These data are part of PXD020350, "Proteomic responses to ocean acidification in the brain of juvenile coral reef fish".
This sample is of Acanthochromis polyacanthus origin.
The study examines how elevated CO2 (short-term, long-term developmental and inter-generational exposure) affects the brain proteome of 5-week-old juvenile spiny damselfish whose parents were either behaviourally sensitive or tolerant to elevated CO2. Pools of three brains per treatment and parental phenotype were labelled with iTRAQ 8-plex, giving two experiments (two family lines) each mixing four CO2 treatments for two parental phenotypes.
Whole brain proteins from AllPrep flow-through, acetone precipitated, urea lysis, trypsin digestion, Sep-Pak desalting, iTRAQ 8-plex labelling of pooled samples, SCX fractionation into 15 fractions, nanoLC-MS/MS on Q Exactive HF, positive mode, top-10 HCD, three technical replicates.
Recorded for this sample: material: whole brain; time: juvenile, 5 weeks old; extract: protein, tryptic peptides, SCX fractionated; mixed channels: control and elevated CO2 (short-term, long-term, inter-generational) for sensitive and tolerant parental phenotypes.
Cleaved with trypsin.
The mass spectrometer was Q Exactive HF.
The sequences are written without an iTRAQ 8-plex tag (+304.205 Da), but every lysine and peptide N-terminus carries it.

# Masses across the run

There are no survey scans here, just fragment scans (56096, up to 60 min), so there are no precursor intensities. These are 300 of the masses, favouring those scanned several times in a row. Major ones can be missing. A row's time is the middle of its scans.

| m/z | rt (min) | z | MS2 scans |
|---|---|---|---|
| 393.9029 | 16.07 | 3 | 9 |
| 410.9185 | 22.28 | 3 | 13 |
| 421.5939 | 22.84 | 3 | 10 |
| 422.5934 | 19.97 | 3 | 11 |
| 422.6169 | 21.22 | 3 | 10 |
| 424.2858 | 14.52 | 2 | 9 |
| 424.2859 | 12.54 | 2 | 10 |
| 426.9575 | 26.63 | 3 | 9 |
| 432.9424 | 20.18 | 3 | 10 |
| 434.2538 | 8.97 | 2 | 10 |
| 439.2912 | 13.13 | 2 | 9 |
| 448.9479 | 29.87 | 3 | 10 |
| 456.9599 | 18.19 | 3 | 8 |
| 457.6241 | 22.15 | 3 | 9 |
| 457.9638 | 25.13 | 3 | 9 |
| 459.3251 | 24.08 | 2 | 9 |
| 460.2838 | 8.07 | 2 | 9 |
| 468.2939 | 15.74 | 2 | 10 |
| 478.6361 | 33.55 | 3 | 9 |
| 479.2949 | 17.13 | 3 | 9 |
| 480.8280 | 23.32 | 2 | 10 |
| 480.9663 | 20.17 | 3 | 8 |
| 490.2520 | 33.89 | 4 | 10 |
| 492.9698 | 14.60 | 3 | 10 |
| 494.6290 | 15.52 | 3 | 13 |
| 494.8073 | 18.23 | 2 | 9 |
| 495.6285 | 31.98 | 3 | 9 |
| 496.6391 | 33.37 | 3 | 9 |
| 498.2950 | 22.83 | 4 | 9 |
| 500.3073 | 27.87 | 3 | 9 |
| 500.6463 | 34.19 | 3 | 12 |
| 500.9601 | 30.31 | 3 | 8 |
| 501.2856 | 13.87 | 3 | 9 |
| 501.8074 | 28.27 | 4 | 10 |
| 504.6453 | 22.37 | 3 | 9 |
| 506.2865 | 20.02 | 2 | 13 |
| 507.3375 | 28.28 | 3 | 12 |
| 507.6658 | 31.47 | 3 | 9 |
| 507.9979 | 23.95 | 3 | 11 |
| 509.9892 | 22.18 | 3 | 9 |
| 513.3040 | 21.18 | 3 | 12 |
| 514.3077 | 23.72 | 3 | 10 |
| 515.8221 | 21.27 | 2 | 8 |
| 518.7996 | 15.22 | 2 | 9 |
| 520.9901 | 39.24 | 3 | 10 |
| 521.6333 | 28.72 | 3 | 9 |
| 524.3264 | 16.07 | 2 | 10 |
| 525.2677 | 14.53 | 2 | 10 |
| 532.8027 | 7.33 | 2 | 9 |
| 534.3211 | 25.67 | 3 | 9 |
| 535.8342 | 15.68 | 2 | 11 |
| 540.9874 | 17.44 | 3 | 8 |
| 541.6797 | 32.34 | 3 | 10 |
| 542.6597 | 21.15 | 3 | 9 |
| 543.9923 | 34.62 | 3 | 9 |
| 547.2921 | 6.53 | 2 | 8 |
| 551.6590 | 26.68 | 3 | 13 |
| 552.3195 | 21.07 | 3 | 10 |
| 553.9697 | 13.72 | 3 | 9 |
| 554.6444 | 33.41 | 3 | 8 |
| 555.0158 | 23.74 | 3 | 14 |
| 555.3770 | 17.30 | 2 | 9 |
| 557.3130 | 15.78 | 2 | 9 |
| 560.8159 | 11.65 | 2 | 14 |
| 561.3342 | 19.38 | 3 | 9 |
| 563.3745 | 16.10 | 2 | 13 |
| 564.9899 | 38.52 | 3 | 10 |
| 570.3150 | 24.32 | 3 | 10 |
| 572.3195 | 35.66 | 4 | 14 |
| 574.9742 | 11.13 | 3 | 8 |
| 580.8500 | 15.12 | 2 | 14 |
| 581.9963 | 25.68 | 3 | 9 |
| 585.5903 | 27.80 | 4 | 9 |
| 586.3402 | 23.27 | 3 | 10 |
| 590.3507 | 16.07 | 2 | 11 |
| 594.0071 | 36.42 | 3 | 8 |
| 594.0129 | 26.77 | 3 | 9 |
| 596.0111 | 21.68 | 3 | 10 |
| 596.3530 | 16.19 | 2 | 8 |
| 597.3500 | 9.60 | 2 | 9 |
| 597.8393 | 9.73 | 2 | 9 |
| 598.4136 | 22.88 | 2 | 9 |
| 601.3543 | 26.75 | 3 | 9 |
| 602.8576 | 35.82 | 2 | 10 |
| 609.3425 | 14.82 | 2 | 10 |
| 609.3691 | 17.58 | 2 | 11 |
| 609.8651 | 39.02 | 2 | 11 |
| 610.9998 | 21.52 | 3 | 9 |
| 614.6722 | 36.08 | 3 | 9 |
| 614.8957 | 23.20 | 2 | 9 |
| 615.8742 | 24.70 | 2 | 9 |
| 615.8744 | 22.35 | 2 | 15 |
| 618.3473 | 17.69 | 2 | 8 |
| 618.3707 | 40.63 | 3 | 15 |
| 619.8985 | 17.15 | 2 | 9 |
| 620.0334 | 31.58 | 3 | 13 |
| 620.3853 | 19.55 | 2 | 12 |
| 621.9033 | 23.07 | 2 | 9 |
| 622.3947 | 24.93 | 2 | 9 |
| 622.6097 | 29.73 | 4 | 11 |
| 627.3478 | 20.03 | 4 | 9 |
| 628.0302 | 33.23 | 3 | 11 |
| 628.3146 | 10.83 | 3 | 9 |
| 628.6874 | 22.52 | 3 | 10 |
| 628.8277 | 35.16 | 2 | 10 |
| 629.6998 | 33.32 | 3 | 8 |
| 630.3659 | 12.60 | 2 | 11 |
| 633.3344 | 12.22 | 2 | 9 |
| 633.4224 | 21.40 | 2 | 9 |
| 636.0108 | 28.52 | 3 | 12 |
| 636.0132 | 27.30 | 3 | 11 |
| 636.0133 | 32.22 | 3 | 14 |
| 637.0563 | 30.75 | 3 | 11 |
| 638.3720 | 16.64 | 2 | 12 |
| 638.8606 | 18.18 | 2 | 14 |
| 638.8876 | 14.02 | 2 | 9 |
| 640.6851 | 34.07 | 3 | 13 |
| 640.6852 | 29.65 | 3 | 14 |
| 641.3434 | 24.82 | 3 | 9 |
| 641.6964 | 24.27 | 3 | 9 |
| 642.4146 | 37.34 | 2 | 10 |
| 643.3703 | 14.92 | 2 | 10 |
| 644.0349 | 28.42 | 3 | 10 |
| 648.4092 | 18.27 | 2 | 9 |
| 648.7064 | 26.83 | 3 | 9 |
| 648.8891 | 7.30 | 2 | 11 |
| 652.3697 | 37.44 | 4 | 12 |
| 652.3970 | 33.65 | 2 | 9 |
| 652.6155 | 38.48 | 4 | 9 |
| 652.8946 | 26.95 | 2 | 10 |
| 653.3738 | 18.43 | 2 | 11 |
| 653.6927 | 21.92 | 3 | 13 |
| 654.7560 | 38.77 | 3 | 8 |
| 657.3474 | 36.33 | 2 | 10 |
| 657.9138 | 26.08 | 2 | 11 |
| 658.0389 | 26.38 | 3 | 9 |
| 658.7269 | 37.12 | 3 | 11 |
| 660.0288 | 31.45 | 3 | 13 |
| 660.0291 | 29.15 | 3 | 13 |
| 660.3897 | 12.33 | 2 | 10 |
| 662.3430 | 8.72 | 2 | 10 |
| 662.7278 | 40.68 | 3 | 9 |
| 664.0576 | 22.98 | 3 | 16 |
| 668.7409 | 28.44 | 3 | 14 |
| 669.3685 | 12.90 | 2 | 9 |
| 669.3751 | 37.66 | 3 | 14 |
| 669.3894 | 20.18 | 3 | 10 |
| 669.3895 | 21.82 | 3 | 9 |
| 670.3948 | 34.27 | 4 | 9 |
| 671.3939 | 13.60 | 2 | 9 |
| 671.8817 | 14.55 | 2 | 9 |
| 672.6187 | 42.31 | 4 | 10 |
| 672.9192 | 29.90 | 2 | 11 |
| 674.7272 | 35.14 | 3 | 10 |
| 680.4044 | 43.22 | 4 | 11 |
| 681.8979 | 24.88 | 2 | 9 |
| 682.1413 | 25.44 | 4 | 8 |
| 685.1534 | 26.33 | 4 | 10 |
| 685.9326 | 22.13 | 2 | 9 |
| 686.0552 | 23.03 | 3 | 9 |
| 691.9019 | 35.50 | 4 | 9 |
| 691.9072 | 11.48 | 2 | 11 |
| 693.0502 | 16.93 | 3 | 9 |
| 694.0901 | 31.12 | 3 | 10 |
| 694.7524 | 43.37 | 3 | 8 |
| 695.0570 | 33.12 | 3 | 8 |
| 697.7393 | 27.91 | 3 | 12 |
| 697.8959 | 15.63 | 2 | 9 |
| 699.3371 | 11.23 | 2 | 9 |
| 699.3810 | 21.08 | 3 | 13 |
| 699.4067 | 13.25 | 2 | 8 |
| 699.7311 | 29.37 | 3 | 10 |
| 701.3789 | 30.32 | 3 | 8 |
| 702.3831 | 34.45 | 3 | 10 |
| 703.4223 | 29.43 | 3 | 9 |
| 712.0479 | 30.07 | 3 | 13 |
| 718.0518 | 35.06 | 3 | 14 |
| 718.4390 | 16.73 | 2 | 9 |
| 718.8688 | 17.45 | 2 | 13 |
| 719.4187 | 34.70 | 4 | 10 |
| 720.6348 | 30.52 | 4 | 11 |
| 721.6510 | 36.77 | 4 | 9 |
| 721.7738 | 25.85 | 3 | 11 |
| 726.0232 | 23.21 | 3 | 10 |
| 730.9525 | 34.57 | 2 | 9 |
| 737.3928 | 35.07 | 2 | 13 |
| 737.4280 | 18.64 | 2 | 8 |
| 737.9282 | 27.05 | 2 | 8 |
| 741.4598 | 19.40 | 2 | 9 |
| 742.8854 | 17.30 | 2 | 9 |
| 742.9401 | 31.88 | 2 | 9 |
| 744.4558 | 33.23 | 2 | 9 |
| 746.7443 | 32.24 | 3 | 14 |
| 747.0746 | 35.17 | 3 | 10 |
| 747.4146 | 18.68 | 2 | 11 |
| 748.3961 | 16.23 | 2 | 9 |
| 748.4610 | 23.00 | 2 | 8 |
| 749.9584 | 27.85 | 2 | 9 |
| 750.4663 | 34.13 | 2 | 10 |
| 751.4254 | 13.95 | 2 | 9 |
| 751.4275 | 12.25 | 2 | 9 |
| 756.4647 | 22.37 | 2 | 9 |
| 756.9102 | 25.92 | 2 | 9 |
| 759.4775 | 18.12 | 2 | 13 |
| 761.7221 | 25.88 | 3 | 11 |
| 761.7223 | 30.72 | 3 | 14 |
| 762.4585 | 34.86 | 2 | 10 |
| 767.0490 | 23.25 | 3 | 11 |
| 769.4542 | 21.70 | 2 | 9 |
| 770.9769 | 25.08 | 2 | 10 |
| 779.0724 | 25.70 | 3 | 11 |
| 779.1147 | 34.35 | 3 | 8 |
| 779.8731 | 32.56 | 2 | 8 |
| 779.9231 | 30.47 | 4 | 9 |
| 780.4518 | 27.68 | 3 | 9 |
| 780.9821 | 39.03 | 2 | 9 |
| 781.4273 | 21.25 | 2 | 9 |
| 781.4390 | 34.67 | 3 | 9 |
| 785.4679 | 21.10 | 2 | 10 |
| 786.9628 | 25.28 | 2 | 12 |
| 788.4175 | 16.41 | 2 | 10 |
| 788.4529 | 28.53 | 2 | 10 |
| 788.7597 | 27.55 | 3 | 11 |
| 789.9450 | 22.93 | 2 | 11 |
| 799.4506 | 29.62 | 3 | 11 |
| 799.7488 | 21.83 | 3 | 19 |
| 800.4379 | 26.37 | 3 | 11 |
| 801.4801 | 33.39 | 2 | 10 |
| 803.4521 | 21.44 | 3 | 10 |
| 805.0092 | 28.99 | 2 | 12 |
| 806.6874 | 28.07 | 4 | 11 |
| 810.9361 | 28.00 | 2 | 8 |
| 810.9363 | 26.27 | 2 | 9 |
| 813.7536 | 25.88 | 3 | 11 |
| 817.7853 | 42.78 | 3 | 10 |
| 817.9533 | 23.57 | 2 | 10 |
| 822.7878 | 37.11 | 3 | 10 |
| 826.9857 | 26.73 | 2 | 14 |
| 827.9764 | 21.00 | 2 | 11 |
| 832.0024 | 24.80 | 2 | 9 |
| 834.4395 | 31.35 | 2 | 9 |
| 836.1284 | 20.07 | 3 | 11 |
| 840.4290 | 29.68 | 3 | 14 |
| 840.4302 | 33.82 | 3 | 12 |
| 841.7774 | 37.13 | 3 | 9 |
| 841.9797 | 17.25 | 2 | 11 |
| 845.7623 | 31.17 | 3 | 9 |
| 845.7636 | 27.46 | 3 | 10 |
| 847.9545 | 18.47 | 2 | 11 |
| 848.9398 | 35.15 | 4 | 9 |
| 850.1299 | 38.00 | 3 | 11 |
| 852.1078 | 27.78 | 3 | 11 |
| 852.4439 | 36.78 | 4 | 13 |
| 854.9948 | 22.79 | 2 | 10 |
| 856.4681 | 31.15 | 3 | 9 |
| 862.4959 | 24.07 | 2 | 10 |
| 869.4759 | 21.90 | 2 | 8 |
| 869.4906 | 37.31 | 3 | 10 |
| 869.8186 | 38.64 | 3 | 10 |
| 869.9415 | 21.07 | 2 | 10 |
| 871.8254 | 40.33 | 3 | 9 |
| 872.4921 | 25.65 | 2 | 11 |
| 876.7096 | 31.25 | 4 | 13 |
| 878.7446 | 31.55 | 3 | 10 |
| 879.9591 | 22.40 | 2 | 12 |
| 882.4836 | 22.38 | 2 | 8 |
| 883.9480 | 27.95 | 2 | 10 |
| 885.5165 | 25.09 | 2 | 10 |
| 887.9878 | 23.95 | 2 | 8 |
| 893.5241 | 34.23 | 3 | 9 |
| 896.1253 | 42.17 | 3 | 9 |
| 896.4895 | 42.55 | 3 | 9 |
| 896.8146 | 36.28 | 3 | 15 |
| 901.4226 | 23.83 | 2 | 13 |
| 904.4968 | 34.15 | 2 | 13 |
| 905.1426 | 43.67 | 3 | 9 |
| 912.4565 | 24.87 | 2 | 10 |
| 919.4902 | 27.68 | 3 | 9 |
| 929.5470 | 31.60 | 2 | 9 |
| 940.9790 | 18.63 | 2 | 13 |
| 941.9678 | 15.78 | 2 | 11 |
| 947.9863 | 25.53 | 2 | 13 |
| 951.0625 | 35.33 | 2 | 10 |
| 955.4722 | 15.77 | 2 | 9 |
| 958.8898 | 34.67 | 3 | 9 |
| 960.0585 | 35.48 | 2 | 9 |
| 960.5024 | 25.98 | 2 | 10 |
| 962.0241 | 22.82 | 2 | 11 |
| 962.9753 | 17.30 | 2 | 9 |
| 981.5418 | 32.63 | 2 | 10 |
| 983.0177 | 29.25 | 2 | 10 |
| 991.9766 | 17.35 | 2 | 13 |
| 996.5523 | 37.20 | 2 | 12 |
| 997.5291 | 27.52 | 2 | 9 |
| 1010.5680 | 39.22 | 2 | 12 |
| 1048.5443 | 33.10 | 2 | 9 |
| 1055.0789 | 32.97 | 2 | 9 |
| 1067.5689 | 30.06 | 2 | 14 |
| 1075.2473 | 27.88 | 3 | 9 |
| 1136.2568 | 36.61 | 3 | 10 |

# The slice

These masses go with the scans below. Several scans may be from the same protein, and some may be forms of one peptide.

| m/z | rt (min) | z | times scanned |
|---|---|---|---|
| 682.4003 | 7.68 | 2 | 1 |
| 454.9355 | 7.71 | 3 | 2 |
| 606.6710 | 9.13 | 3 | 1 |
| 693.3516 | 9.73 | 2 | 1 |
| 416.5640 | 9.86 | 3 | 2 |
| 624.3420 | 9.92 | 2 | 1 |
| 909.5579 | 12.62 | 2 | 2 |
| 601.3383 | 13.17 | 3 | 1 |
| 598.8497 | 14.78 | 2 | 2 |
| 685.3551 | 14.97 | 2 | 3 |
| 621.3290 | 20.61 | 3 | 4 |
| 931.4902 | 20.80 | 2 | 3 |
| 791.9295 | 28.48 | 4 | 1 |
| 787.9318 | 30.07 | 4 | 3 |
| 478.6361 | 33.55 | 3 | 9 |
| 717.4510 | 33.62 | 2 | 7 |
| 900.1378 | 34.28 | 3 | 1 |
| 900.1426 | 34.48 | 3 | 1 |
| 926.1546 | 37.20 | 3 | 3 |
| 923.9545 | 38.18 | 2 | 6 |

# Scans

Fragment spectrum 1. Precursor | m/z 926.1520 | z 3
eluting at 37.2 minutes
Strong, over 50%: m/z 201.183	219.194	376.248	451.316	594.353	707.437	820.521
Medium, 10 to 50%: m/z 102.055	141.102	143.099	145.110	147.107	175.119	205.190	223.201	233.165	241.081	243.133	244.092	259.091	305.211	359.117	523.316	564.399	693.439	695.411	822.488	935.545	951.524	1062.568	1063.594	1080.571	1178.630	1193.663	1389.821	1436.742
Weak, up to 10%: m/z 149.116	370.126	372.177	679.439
Peptide: AFAIIDQDNSGFIEEEELK, probability 99%
Source protein: Parvalbumin (A0A3Q1H5W7)
Ion assignments:
451.316: y1 +K
564.399: y2 +L
693.439: y3 +E
822.488: y4 +E
951.524: y5 +E
1080.571: y6 +E
1193.663: y7 +I
376.248: b1 +A
523.316: b2 +F
594.353: b3 +A
707.437: b4 +I
820.521: b5 +I
935.545: b6 +D
1063.594: b7 +Q
1178.630: b8 +D
1062.568: y6-H2O
679.439: a4
241.081: int EE-H2O
243.133: int IE
244.092: int DQ
259.091: int EE
359.117: int DQD
372.177: int IEE
102.055: imm. E
305.211: whole tag

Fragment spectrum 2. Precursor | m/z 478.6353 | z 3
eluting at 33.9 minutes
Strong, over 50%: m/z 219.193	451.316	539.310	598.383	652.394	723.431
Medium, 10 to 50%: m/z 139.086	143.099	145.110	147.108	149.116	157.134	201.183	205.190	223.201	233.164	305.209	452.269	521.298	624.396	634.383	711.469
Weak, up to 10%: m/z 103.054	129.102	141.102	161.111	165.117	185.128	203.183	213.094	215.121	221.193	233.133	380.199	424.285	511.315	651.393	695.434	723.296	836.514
Peptide: YALALFK, probability 99%
Source protein: TBC1 domain family, member 2 (A0A3Q1GKC0)
Ion assignments:
451.316: y1 +K
598.383: y2 +F
711.469: y3 +L
539.310: b2 +YA
652.394: b3 +L
723.431: b4 +A
836.514: b5 +L
521.298: b2-H2O
634.383: b3-H2O
511.315: a2
624.396: a3
695.434: a4
157.134: int AL-CO
185.128: int AL
305.209: whole tag

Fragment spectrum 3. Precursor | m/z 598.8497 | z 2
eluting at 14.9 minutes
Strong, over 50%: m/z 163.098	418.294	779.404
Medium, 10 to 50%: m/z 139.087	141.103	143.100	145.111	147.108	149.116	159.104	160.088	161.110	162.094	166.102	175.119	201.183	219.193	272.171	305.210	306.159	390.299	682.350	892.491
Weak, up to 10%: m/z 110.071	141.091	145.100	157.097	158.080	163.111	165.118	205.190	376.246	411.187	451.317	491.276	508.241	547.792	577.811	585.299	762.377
Peptide: IPPPSEPR, probability 98%
Source protein: Alpha-1,4 glucan phosphorylase (A0A3Q1GHN3)
Ion assignments:
175.119: y1 +R
272.171: y2 +P
585.299: y5 +PSE
682.350: y6 +P
779.404: y7 +P
418.294: b1 +I
762.377: y7-NH3
390.299: a1
411.187: int PPSE
508.241: int PPPSE
305.210: whole tag

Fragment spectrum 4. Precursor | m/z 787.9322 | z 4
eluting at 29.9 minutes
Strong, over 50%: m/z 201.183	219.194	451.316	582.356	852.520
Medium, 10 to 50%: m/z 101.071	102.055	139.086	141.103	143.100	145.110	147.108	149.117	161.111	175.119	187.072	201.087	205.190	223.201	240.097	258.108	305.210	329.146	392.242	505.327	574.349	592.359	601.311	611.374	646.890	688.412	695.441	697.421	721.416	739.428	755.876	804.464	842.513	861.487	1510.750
Peptide: KN[+0.9840]GQLAATVDNAGEAEQFLMK, probability 80%; KNGQ[+0.9840]LAATVDNAGEAEQFLMK, probability 5%; other, probability 15%
Source protein: Fascin (A0A3Q1GQQ5)
Ion assignments under the best match:
451.316: y1 +K
582.356: y2 +M
695.441: y3 +L
842.513: y4 +F
611.374: b6²⁺
646.890: b7²⁺ +A
697.421: b8²⁺ +T
804.464: b10²⁺ +VD
861.487: b11²⁺ +N
688.412: b8-H2O²⁺
240.097: int AGE-H2O
258.108: int AGE
329.146: int VDN
101.071: imm. Q
102.055: imm. E
305.210: whole tag

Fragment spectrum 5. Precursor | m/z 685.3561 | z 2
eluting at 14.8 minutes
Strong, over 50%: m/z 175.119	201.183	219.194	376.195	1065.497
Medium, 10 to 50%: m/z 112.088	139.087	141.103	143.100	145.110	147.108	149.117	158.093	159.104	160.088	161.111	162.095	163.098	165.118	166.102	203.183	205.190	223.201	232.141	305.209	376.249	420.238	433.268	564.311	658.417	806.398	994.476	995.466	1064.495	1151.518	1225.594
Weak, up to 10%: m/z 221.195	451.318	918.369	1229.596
Peptide: AGMTTLDSNR, probability 99%
Source protein: Fascin (A0A3Q1GQQ5)
Ion assignments:
175.119: y1 +R
376.195: y3 +SN
806.398: y7
994.476: y9 +GM
376.249: b1 +A
433.268: b2 +G
564.311: b3 +M
158.093: y1-NH3
112.088: imm. R-NH3

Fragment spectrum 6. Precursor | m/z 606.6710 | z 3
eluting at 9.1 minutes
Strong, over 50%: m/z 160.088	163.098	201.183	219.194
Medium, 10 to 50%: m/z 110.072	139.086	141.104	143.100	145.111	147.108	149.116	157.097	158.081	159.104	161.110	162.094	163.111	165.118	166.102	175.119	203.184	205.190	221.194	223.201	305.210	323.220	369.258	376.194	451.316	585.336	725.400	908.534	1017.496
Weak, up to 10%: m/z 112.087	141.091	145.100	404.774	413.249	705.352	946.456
Peptide: KAGM[+15.9949]TTLDSNR, probability 90%
Source protein: Fascin (A0A3Q1GQQ5)
Ion assignments:
175.119: y1 +R
376.194: y3 +SN
705.352: y6 +TLD
369.258: b1²⁺ +K
404.774: b2²⁺ +A
946.456: y9-CH4SO
1017.496: y10-CH4SO
585.336: p-CH4SO³⁺
112.087: imm. R-NH3
305.210: whole tag

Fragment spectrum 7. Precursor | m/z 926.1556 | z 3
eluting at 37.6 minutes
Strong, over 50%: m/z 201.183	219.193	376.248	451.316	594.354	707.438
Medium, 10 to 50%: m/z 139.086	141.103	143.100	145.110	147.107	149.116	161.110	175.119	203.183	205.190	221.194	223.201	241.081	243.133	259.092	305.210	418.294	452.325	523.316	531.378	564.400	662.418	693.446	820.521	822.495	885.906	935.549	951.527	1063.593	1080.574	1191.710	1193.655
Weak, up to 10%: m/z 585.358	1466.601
The same precursor as scan 1 and at about the same time. The peaks in common include that scan's b5, b6, y1, y2, y3, y5, y6 and y7.
Peptide: AFAIIDQDNSGFIEEEELK, probability 99%
Source protein: Parvalbumin (A0A3Q1H5W7)
Ion assignments:
451.316: y1 +K
564.400: y2 +L
693.446: y3 +E
951.527: y5 +EE
1080.574: y6 +E
1193.655: y7 +I
376.248: b1 +A
523.316: b2 +F
594.354: b3 +A
707.438: b4 +I
820.521: b5 +I
935.549: b6 +D
241.081: int EE-H2O
243.133: int IE
259.092: int EE
305.210: whole tag

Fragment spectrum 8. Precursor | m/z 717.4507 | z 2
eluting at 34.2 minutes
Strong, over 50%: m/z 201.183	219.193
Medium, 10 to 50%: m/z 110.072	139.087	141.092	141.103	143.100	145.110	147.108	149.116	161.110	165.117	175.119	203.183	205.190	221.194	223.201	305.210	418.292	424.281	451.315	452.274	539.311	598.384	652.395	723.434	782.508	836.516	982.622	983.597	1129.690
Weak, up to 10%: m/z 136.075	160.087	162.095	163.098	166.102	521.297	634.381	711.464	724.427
The same neutral mass as scan 2, at another charge and at about the same time. The peaks in common include scan 2's b2, b3, b4, b5, y1, y2 and y3.
Peptide: YALALFK, probability 99%
Source protein: TBC1 domain family, member 2 (A0A3Q1GKC0)
Ion assignments:
451.315: y1 +K
598.384: y2 +F
711.464: y3 +L
782.508: y4 +A
539.311: b2 +YA
652.395: b3 +L
723.434: b4 +A
836.516: b5 +L
983.597: b6 +F
521.297: b2-H2O
634.381: b3-H2O
136.075: imm. Y
305.210: whole tag

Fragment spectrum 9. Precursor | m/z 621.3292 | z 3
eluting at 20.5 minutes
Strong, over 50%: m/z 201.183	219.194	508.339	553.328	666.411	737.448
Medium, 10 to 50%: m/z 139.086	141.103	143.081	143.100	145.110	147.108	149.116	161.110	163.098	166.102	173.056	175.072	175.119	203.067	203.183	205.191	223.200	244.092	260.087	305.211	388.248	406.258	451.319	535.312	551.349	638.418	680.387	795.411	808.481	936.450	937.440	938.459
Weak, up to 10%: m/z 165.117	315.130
Peptide: TFLAAGDSDGDGK, probability 99%
Source protein: Parvalbumin (A0A3Q1H5W7)
Ion assignments:
451.319: y1 +K
508.339: y2 +G
680.387: y4 +GD
795.411: y5 +D
406.258: b1 +T
553.328: b2 +F
666.411: b3 +L
737.448: b4 +A
808.481: b5 +A
535.312: b2-H2O
638.418: a3
244.092: int AGD
260.087: int GDS
315.130: int AAGD
305.211: whole tag

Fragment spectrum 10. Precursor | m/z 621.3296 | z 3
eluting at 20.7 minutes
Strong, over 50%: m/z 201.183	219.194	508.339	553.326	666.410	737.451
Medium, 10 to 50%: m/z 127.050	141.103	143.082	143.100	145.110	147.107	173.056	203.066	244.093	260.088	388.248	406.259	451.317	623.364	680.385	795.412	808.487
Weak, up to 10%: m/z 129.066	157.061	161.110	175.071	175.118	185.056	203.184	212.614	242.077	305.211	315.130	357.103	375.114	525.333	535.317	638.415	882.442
The same precursor as scan 9 and at about the same time. Recurring here: scan 9's b2, b3, b4, b5, y1, y2, y4 and y5.
Peptide: TFLAAGDSDGDGK, probability 99%
Source protein: Parvalbumin (A0A3Q1H5W7)
Ion assignments:
451.317: y1 +K
508.339: y2 +G
623.364: y3 +D
680.385: y4 +G
795.412: y5 +D
882.442: y6 +S
406.259: b1 +T
553.326: b2 +F
666.410: b3 +L
737.451: b4 +A
808.487: b5 +A
535.317: b2-H2O
525.333: a2
638.415: a3
129.066: int AG
143.082: int AA
173.056: int GD
175.071: int DS-CO
185.056: int DS-H2O
203.066: int DS
242.077: int GDS-H2O
244.093: int AGD
260.088: int GDS
315.130: int AAGD
375.114: int GDSD
305.211: whole tag

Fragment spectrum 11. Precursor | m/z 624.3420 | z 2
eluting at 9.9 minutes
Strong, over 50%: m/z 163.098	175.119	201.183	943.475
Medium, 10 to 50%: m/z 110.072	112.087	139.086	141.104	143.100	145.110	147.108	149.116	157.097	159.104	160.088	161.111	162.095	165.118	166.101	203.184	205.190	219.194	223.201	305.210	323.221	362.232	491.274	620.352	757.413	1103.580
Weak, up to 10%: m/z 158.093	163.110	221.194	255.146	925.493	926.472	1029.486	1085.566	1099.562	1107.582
Peptide: GEHGFIGAR, probability 99%
Source protein: Fascin (A0A3Q1GQQ5)
Ion assignments:
175.119: y1 +R
620.352: y6
757.413: y7 +H
362.232: b1 +G
491.274: b2 +E
158.093: y1-NH3
110.072: imm. H
112.087: imm. R-NH3
305.210: whole tag

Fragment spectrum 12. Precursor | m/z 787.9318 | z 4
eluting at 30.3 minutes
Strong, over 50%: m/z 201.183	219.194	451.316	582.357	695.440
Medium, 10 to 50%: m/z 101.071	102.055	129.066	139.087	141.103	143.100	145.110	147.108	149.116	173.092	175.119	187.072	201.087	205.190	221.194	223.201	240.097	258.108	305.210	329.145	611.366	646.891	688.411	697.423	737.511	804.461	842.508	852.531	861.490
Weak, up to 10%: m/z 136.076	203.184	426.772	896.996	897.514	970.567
Peptide: KN[+0.9840]GQLAATVDNAGEAEQFLMK, probability 98%
Source protein: Fascin (A0A3Q1GQQ5)
Ion assignments:
451.316: y1 +K
582.357: y2 +M
695.440: y3 +L
842.508: y4 +F
970.567: y5 +Q
737.511: b1 +K
852.531: b2 +N[+0.9840]
426.772: b2²⁺
611.366: b6²⁺
646.891: b7²⁺ +A
804.461: b10²⁺ +TVD
861.490: b11²⁺ +N
896.996: b12²⁺ +A
688.411: b8-H2O²⁺
129.066: int AG
173.092: int AT
187.072: int GE
201.087: int EA
240.097: int EQ-H2O
258.108: int EQ
329.145: int VDN
101.071: imm. Q
102.055: imm. E
305.210: whole tag

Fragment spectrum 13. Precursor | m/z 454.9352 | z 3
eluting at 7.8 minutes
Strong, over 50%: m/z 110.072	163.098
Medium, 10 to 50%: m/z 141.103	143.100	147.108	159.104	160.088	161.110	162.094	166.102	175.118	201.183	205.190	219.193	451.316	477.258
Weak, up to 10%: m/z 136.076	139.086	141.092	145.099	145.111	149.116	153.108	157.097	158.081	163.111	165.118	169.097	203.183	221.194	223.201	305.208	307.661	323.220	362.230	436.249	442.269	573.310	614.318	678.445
Peptide: GDHAGGLK, probability 99%
Source protein: Fascin (A0A3Q1GQQ5)
Ion assignments:
451.316: y1 +K
678.445: y4 +GGL
362.230: b1 +G
477.258: b2 +D
614.318: b3 +H
307.661: b3²⁺
110.072: imm. H

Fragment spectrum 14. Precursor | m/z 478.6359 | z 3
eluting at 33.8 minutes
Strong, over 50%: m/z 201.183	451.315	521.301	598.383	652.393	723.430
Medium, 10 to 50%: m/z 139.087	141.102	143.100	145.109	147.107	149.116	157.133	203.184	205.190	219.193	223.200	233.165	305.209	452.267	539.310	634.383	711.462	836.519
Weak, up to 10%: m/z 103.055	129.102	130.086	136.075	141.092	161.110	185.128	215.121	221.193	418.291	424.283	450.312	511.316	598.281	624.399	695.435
The same neutral mass as scan 8, in a different charge state and at about the same time. The peaks in common include scan 8's b2, b3, b4, b5, y1, y2 and y3.
Peptide: YALALFK, probability 98%
Source protein: TBC1 domain family, member 2 (A0A3Q1GKC0)
Ion assignments:
451.315: y1 +K
598.383: y2 +F
711.462: y3 +L
539.310: b2 +YA
652.393: b3 +L
723.430: b4 +A
836.519: b5 +L
521.301: b2-H2O
634.383: b3-H2O
511.316: a2
624.399: a3
695.435: a4
157.133: int AL-CO
185.128: int AL
136.075: imm. Y
305.209: whole tag

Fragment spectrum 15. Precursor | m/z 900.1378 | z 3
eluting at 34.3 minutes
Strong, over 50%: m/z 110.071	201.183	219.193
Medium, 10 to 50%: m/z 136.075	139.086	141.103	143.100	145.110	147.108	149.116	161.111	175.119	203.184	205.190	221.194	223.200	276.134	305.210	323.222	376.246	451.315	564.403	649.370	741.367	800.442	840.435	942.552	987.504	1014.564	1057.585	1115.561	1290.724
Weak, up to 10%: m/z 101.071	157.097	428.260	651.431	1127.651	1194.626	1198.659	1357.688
Peptide: ASYDVFQLEFHN[+0.9840]GAYSLK, probability 90%
Source protein: Fascin (A0A3Q1GQQ5)
Ion assignments:
451.315: y1 +K
564.403: y2 +L
651.431: y3 +S
942.552: y6 +GAY
1057.585: y7 +N[+0.9840]
1194.626: y8 +H
376.246: b1 +A
741.367: b4 +SYD
840.435: b5 +V
987.504: b6 +F
1115.561: b7 +Q
1357.688: b9 +LE
101.071: imm. Q
110.071: imm. H
136.075: imm. Y
305.210: whole tag

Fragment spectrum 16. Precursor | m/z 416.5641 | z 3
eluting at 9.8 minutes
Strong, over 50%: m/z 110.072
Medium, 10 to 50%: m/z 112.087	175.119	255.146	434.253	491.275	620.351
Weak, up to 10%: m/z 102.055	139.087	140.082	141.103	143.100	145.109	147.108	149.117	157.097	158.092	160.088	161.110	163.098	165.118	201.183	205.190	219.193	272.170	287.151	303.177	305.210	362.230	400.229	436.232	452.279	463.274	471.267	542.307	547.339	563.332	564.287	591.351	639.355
Same neutral mass as scan 11, in a different charge state and at about the same time. The peaks in common include that scan's b1, b2, y1 and y6.
Peptide: GEHGFIGAR, probability 99%
Source protein: Fascin (A0A3Q1GQQ5)
Ion assignments:
175.119: y1 +R
303.177: y3 +GA
563.332: y5 +FI
620.351: y6 +G
362.230: b1 +G
491.275: b2 +E
158.092: y1-NH3
102.055: imm. E
110.072: imm. H
112.087: imm. R-NH3
305.210: whole tag
Looks chimeric with: FRPAAGAPR [z=3] - y2 272.170, y4 400.229, y5 471.267, y6 542.307, y7 639.355

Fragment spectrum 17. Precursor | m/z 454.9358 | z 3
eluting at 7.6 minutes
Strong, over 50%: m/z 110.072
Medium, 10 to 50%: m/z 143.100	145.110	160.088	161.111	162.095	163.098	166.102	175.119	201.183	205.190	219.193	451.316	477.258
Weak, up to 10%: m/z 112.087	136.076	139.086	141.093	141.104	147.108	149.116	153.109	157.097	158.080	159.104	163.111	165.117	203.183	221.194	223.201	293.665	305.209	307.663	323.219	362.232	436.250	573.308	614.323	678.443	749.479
Same precursor as scan 13 and at about the same time. The peaks in common include scan 13's b1, b2, b3, b3²⁺, y1 and y4.
Peptide: GDHAGGLK, probability 99%
Source protein: Fascin (A0A3Q1GQQ5)
Ion assignments:
451.316: y1 +K
678.443: y4 +GGL
749.479: y5 +A
362.232: b1 +G
477.258: b2 +D
614.323: b3 +H
307.663: b3²⁺
110.072: imm. H
305.209: whole tag

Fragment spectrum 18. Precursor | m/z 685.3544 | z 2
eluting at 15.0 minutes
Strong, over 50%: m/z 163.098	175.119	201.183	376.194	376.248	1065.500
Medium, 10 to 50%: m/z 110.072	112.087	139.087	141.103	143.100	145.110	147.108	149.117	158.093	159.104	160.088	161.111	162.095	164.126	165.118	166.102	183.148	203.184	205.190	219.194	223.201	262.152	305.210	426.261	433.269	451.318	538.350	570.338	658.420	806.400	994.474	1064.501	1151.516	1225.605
Same precursor as scan 5 and at about the same time. Shared peaks include scan 5's b1, b2, y1, y3, y7 and y9.
Peptide: AGMTTLDSNR, probability 99%
Source protein: Fascin (A0A3Q1GQQ5)
Ion assignments:
175.119: y1 +R
376.194: y3 +SN
806.400: y7
994.474: y9 +GM
376.248: b1 +A
433.269: b2 +G
158.093: y1-NH3
112.087: imm. R-NH3
305.210: whole tag

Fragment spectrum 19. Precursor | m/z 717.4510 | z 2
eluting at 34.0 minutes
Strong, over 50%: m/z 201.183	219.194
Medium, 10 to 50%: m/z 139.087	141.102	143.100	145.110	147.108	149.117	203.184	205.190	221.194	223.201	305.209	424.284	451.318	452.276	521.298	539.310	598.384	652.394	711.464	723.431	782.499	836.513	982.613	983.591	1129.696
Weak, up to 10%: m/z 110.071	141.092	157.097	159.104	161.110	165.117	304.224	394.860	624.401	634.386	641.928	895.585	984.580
The same precursor as scan 8 and at about the same time. Recurring here: scan 8's b3, b4, b5, b6, y1, y2, y3 and y4.
Peptide: YALALFK, probability 99%
Source protein: TBC1 domain family, member 2 (A0A3Q1GKC0)
Ion assignments:
451.318: y1 +K
598.384: y2 +F
711.464: y3 +L
782.499: y4 +A
895.585: y5 +L
539.310: b2 +YA
652.394: b3 +L
723.431: b4 +A
836.513: b5 +L
983.591: b6 +F
521.298: b2-H2O
634.386: b3-H2O
624.401: a3
305.209: whole tag

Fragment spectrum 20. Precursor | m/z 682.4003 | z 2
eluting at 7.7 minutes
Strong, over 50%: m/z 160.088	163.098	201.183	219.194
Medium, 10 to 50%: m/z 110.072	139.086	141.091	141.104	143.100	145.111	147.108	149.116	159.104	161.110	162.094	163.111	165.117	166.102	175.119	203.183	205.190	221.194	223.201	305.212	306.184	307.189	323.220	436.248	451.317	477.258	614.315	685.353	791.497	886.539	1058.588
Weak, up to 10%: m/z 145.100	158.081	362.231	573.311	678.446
Peptide: GDHAGGLK with an M+1 precursor, probability 98%
Source protein: Fascin (A0A3Q1GQQ5)
Ion assignments:
451.317: y1 +K
678.446: y4 +GGL
886.539: y6 +HA
362.231: b1 +G
477.258: b2 +D
614.315: b3 +H
685.353: b4 +A
110.072: imm. H
305.212: whole tag

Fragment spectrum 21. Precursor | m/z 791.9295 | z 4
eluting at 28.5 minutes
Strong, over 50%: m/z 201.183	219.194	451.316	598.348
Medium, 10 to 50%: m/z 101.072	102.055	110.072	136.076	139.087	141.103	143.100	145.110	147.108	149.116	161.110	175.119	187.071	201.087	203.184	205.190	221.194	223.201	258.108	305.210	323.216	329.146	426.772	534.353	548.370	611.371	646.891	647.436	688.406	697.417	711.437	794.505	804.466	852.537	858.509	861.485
Compared with scan 12, the neutral mass is about 15.99 Da heavier. Shared peaks include scan 12's b2, b2²⁺, b6²⁺, b7²⁺, b10²⁺, b11²⁺ and y1. Shifted by that mass: that scan's y2 to 598.348, y3 to 711.437, y4 to 858.509.
Peptide: KN[+0.9840]GQLAATVDNAGEAEQFLM[+15.9949]K, probability 99%
Source protein: Fascin (A0A3Q1GQQ5)
Ion assignments:
451.316: y1 +K
598.348: y2 +M[+15.9949]
711.437: y3 +L
858.509: y4 +F
852.537: b2 +KN[+0.9840]
426.772: b2²⁺
611.371: b6²⁺
646.891: b7²⁺ +A
697.417: b8²⁺ +T
804.466: b10²⁺ +VD
861.485: b11²⁺ +N
534.353: y2-CH4SO
647.436: y3-CH4SO
794.505: y4-CH4SO
688.406: b8-H2O²⁺
258.108: int AGE
329.146: int VDN
101.072: imm. Q
102.055: imm. E
305.210: whole tag

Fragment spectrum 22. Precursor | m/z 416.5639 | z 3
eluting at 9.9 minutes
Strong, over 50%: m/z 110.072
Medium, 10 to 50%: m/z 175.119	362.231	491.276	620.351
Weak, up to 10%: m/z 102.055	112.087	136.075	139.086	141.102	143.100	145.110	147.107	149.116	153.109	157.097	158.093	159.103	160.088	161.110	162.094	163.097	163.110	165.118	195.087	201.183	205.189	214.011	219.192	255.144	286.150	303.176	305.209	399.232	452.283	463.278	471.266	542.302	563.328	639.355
The same neutral mass as scan 11, at another charge and at about the same time. Recurring here: scan 11's b1, b2, y1 and y6.
Peptide: GEHGFIGAR, probability 99%
Source protein: Fascin (A0A3Q1GQQ5)
Ion assignments:
175.119: y1 +R
303.176: y3 +GA
563.328: y5 +FI
620.351: y6 +G
362.231: b1 +G
491.276: b2 +E
158.093: y1-NH3
286.150: y3-NH3
399.232: y4-NH3
463.278: a2
195.087: int HG
102.055: imm. E
110.072: imm. H
112.087: imm. R-NH3

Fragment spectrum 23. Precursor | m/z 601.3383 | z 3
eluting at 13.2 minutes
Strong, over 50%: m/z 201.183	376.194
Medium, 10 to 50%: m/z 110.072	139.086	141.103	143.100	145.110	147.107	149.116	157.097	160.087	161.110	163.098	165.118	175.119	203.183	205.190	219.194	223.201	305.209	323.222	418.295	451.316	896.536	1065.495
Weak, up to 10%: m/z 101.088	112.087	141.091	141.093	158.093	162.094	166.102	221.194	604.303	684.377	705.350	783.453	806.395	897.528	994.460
Relative to scan 6, this peptide measures about 16.00 Da lighter. Recurring here: that scan's y1, y3 and y6.
Peptide: KAGMTTLDSNR, probability 99%
Source protein: Fascin (A0A3Q1GQQ5)
Ion assignments:
175.119: y1 +R
376.194: y3 +SN
604.303: y5 +LD
705.350: y6 +T
806.395: y7 +T
994.460: y9 +GM
1065.495: y10 +A
158.093: y1-NH3
112.087: imm. R-NH3
305.209: whole tag

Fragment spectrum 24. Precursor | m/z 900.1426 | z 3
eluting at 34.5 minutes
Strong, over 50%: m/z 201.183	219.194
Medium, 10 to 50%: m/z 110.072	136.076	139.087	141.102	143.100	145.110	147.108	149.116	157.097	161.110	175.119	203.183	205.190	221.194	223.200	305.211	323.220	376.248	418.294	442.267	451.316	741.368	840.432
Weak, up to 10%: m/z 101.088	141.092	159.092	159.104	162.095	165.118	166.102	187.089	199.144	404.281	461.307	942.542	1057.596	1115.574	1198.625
Peptide: ASYDVFQLEFHNGAYSLK with an M+1 precursor, probability 65%; ASYDVFQLEFHN[+0.9840]GAYSLK, probability 10%; other, probability 25%
Source protein: Fascin (A0A3Q1GQQ5), if the peptide is right
Ion assignments under the best match:
451.316: y1 +K
942.542: y6
376.248: b1 +A
741.368: b4 +SYD
840.432: b5 +V
1115.574: b7 +FQ
110.072: imm. H
136.076: imm. Y
305.211: whole tag

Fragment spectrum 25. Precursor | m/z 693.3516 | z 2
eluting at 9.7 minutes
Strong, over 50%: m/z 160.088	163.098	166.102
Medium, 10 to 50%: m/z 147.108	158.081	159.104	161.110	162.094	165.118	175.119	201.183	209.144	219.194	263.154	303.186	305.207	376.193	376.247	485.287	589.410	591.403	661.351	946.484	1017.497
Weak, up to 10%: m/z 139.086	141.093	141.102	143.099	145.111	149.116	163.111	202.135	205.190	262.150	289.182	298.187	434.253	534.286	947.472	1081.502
Compared with scan 5, this peptide measures about 15.99 Da heavier. Recurring here: that scan's b1, y1 and y3.
Peptide: AGM[+15.9949]TTLDSNR, probability 90%
Source protein: Fascin (A0A3Q1GQQ5)
Ion assignments:
175.119: y1 +R
376.193: y3 +SN
376.247: b1 +A
661.351: p-CH4SO²⁺

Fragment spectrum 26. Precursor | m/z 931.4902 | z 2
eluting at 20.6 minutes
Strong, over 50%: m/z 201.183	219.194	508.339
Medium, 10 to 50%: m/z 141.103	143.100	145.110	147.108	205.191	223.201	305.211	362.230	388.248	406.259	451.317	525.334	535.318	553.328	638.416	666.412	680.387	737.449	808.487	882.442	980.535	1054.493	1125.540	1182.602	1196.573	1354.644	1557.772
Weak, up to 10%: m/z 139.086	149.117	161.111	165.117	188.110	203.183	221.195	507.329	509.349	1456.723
The same neutral mass as scan 9, in a different charge state and at about the same time. Shared peaks include that scan's b1, b2, b3, b4, b5, y1, y2 and y4.
Peptide: TFLAAGDSDGDGK, probability 99%
Source protein: Parvalbumin (A0A3Q1H5W7)
Ion assignments:
451.317: y1 +K
508.339: y2 +G
680.387: y4 +GD
882.442: y6 +SD
1054.493: y8 +GD
1125.540: y9 +A
1196.573: y10 +A
1456.723: y12 +FL
406.259: b1 +T
553.328: b2 +F
666.412: b3 +L
737.449: b4 +A
808.487: b5 +A
980.535: b7 +GD
1182.602: b9 +SD
1354.644: b11 +GD
535.318: b2-H2O
525.334: a2
638.416: a3
305.211: whole tag

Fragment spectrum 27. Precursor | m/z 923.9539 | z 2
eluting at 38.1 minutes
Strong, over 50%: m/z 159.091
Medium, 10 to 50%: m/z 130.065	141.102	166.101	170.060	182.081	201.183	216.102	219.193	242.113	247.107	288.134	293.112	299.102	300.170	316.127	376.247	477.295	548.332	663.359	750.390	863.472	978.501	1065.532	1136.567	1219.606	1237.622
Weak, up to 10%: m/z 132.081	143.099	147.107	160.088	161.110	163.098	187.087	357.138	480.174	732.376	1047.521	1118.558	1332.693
Peptide: ATADSLDSATLWEY, probability 99%
Source protein: Fascin (A0A3Q1GQQ5)
Ion assignments:
182.081: y1 +Y
376.247: b1 +A
477.295: b2 +T
548.332: b3 +A
663.359: b4 +D
750.390: b5 +S
863.472: b6 +L
978.501: b7 +D
1065.532: b8 +S
1136.567: b9 +A
1237.622: b10 +T
293.112: y2-H2O
732.376: b5-H2O
1047.521: b8-H2O
1118.558: b9-H2O
1219.606: b10-H2O
1332.693: b11-H2O
288.134: int WE-CO
300.170: int LW
316.127: int WE
159.091: imm. W

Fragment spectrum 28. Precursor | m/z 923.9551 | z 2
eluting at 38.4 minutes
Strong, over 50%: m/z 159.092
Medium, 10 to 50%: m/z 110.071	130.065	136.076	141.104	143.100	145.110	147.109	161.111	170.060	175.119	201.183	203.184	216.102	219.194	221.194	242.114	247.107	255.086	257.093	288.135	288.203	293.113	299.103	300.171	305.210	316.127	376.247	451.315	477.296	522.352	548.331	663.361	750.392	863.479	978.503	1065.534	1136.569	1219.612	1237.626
Same precursor as scan 27 and at about the same time. Recurring here: scan 27's b3, b4, b5, b6, b7, b8, b9 and b10.
Peptide: ATADSLDSATLWEY, probability 99%
Source protein: Fascin (A0A3Q1GQQ5)
Ion assignments:
376.247: b1 +A
477.296: b2 +T
548.331: b3 +A
663.361: b4 +D
750.392: b5 +S
863.479: b6 +L
978.503: b7 +D
1065.534: b8 +S
1136.569: b9 +A
1237.626: b10 +T
293.113: y2-H2O
1219.612: b10-H2O
288.135: int WE-CO
300.171: int LW
316.127: int WE
136.076: imm. Y
159.092: imm. W
305.210: whole tag

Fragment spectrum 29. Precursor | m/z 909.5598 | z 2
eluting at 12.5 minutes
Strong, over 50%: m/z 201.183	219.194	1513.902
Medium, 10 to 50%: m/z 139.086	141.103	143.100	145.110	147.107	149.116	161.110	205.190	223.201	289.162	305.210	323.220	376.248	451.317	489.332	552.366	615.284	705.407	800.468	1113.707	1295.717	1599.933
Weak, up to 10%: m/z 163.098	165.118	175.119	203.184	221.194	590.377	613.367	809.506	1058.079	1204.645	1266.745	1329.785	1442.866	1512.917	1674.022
Peptide: ALTDKETK, probability 99%
Source protein: Parvalbumin (A0A3Q1H5W7)
Ion assignments:
451.317: y1 +K
552.366: y2 +T
1113.707: y4 +KE
1329.785: y6 +TD
1442.866: y7 +L
376.248: b1 +A
489.332: b2 +L
590.377: b3 +T
705.407: b4 +D
1266.745: b6 +KE
305.210: whole tag

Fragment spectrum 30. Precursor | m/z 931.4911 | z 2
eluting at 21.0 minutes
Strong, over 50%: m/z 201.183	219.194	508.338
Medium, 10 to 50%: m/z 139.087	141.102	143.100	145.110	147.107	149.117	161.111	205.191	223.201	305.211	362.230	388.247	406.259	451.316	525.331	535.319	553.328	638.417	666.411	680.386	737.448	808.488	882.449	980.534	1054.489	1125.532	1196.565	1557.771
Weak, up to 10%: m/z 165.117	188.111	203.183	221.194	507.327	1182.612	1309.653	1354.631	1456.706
Same neutral mass as scan 10, in a different charge state and at about the same time. Shared peaks include that scan's b2, b3, b4, b5, y1, y2, y4 and y6.
Peptide: TFLAAGDSDGDGK, probability 99%
Source protein: Parvalbumin (A0A3Q1H5W7)
Ion assignments:
451.316: y1 +K
508.338: y2 +G
680.386: y4 +GD
882.449: y6 +SD
1054.489: y8 +GD
1125.532: y9 +A
1196.565: y10 +A
1309.653: y11 +L
1456.706: y12 +F
406.259: b1 +T
553.328: b2 +F
666.411: b3 +L
737.448: b4 +A
808.488: b5 +A
980.534: b7 +GD
1354.631: b11
535.319: b2-H2O
525.331: a2
638.417: a3
305.211: whole tag

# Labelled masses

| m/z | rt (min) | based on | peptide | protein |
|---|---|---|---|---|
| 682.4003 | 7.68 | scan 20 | GDHAGGLK with an M+1 precursor | Fascin (A0A3Q1GQQ5) |
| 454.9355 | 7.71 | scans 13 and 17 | GDHAGGLK | Fascin (A0A3Q1GQQ5) |
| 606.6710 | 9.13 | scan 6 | KAGM[+15.9949]TTLDSNR | Fascin (A0A3Q1GQQ5) |
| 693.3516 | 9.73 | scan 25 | AGM[+15.9949]TTLDSNR | Fascin (A0A3Q1GQQ5) |
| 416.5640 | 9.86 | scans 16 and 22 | GEHGFIGAR | Fascin (A0A3Q1GQQ5) |
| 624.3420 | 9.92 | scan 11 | GEHGFIGAR | Fascin (A0A3Q1GQQ5) |
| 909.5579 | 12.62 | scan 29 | ALTDKETK | Parvalbumin (A0A3Q1H5W7) |
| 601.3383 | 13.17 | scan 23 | KAGMTTLDSNR | Fascin (A0A3Q1GQQ5) |
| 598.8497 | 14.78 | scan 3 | IPPPSEPR | Alpha-1,4 glucan phosphorylase (A0A3Q1GHN3) |
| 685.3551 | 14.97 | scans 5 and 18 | AGMTTLDSNR | Fascin (A0A3Q1GQQ5) |
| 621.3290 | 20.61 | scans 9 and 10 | TFLAAGDSDGDGK | Parvalbumin (A0A3Q1H5W7) |
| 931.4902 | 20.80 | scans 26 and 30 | TFLAAGDSDGDGK | Parvalbumin (A0A3Q1H5W7) |
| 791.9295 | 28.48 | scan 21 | KN[+0.9840]GQLAATVDNAGEAEQFLM[+15.9949]K | Fascin (A0A3Q1GQQ5) |
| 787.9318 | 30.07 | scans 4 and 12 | KN[+0.9840]GQLAATVDNAGEAEQFLMK | Fascin (A0A3Q1GQQ5) |
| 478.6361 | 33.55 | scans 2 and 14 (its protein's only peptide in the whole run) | YALALFK | TBC1 domain family, member 2 (A0A3Q1GKC0) (rests on one peptide) |
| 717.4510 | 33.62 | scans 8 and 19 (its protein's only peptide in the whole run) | YALALFK | TBC1 domain family, member 2 (A0A3Q1GKC0) (rests on one peptide) |
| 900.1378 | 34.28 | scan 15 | ASYDVFQLEFHN[+0.9840]GAYSLK | Fascin (A0A3Q1GQQ5) |
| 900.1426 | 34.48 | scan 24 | ASYDVFQLEFHNGAYSLK with an M+1 precursor (uncertain) | Fascin (A0A3Q1GQQ5), if the peptide is right |
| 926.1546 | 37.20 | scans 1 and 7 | AFAIIDQDNSGFIEEEELK | Parvalbumin (A0A3Q1H5W7) |
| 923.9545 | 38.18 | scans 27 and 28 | ATADSLDSATLWEY | Fascin (A0A3Q1GQQ5) |

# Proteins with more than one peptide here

- Scans 1, 7, 9, 10, 26, 29 and 30: 3 peptides of Parvalbumin (A0A3Q1H5W7). These scans cover residues 47-65 and 77-97 of its 109 residues.
- Scans 4, 5, 6, 11, 12, 13, 15, 16, 17, 18, 20, 21, 22, 23, 25, 27 and 28: 7 peptides of Fascin (A0A3Q1GQQ5). These scans cover residues 359-379, 390-427 and 474-495 of its 495 residues. Scan 24 may belong here too.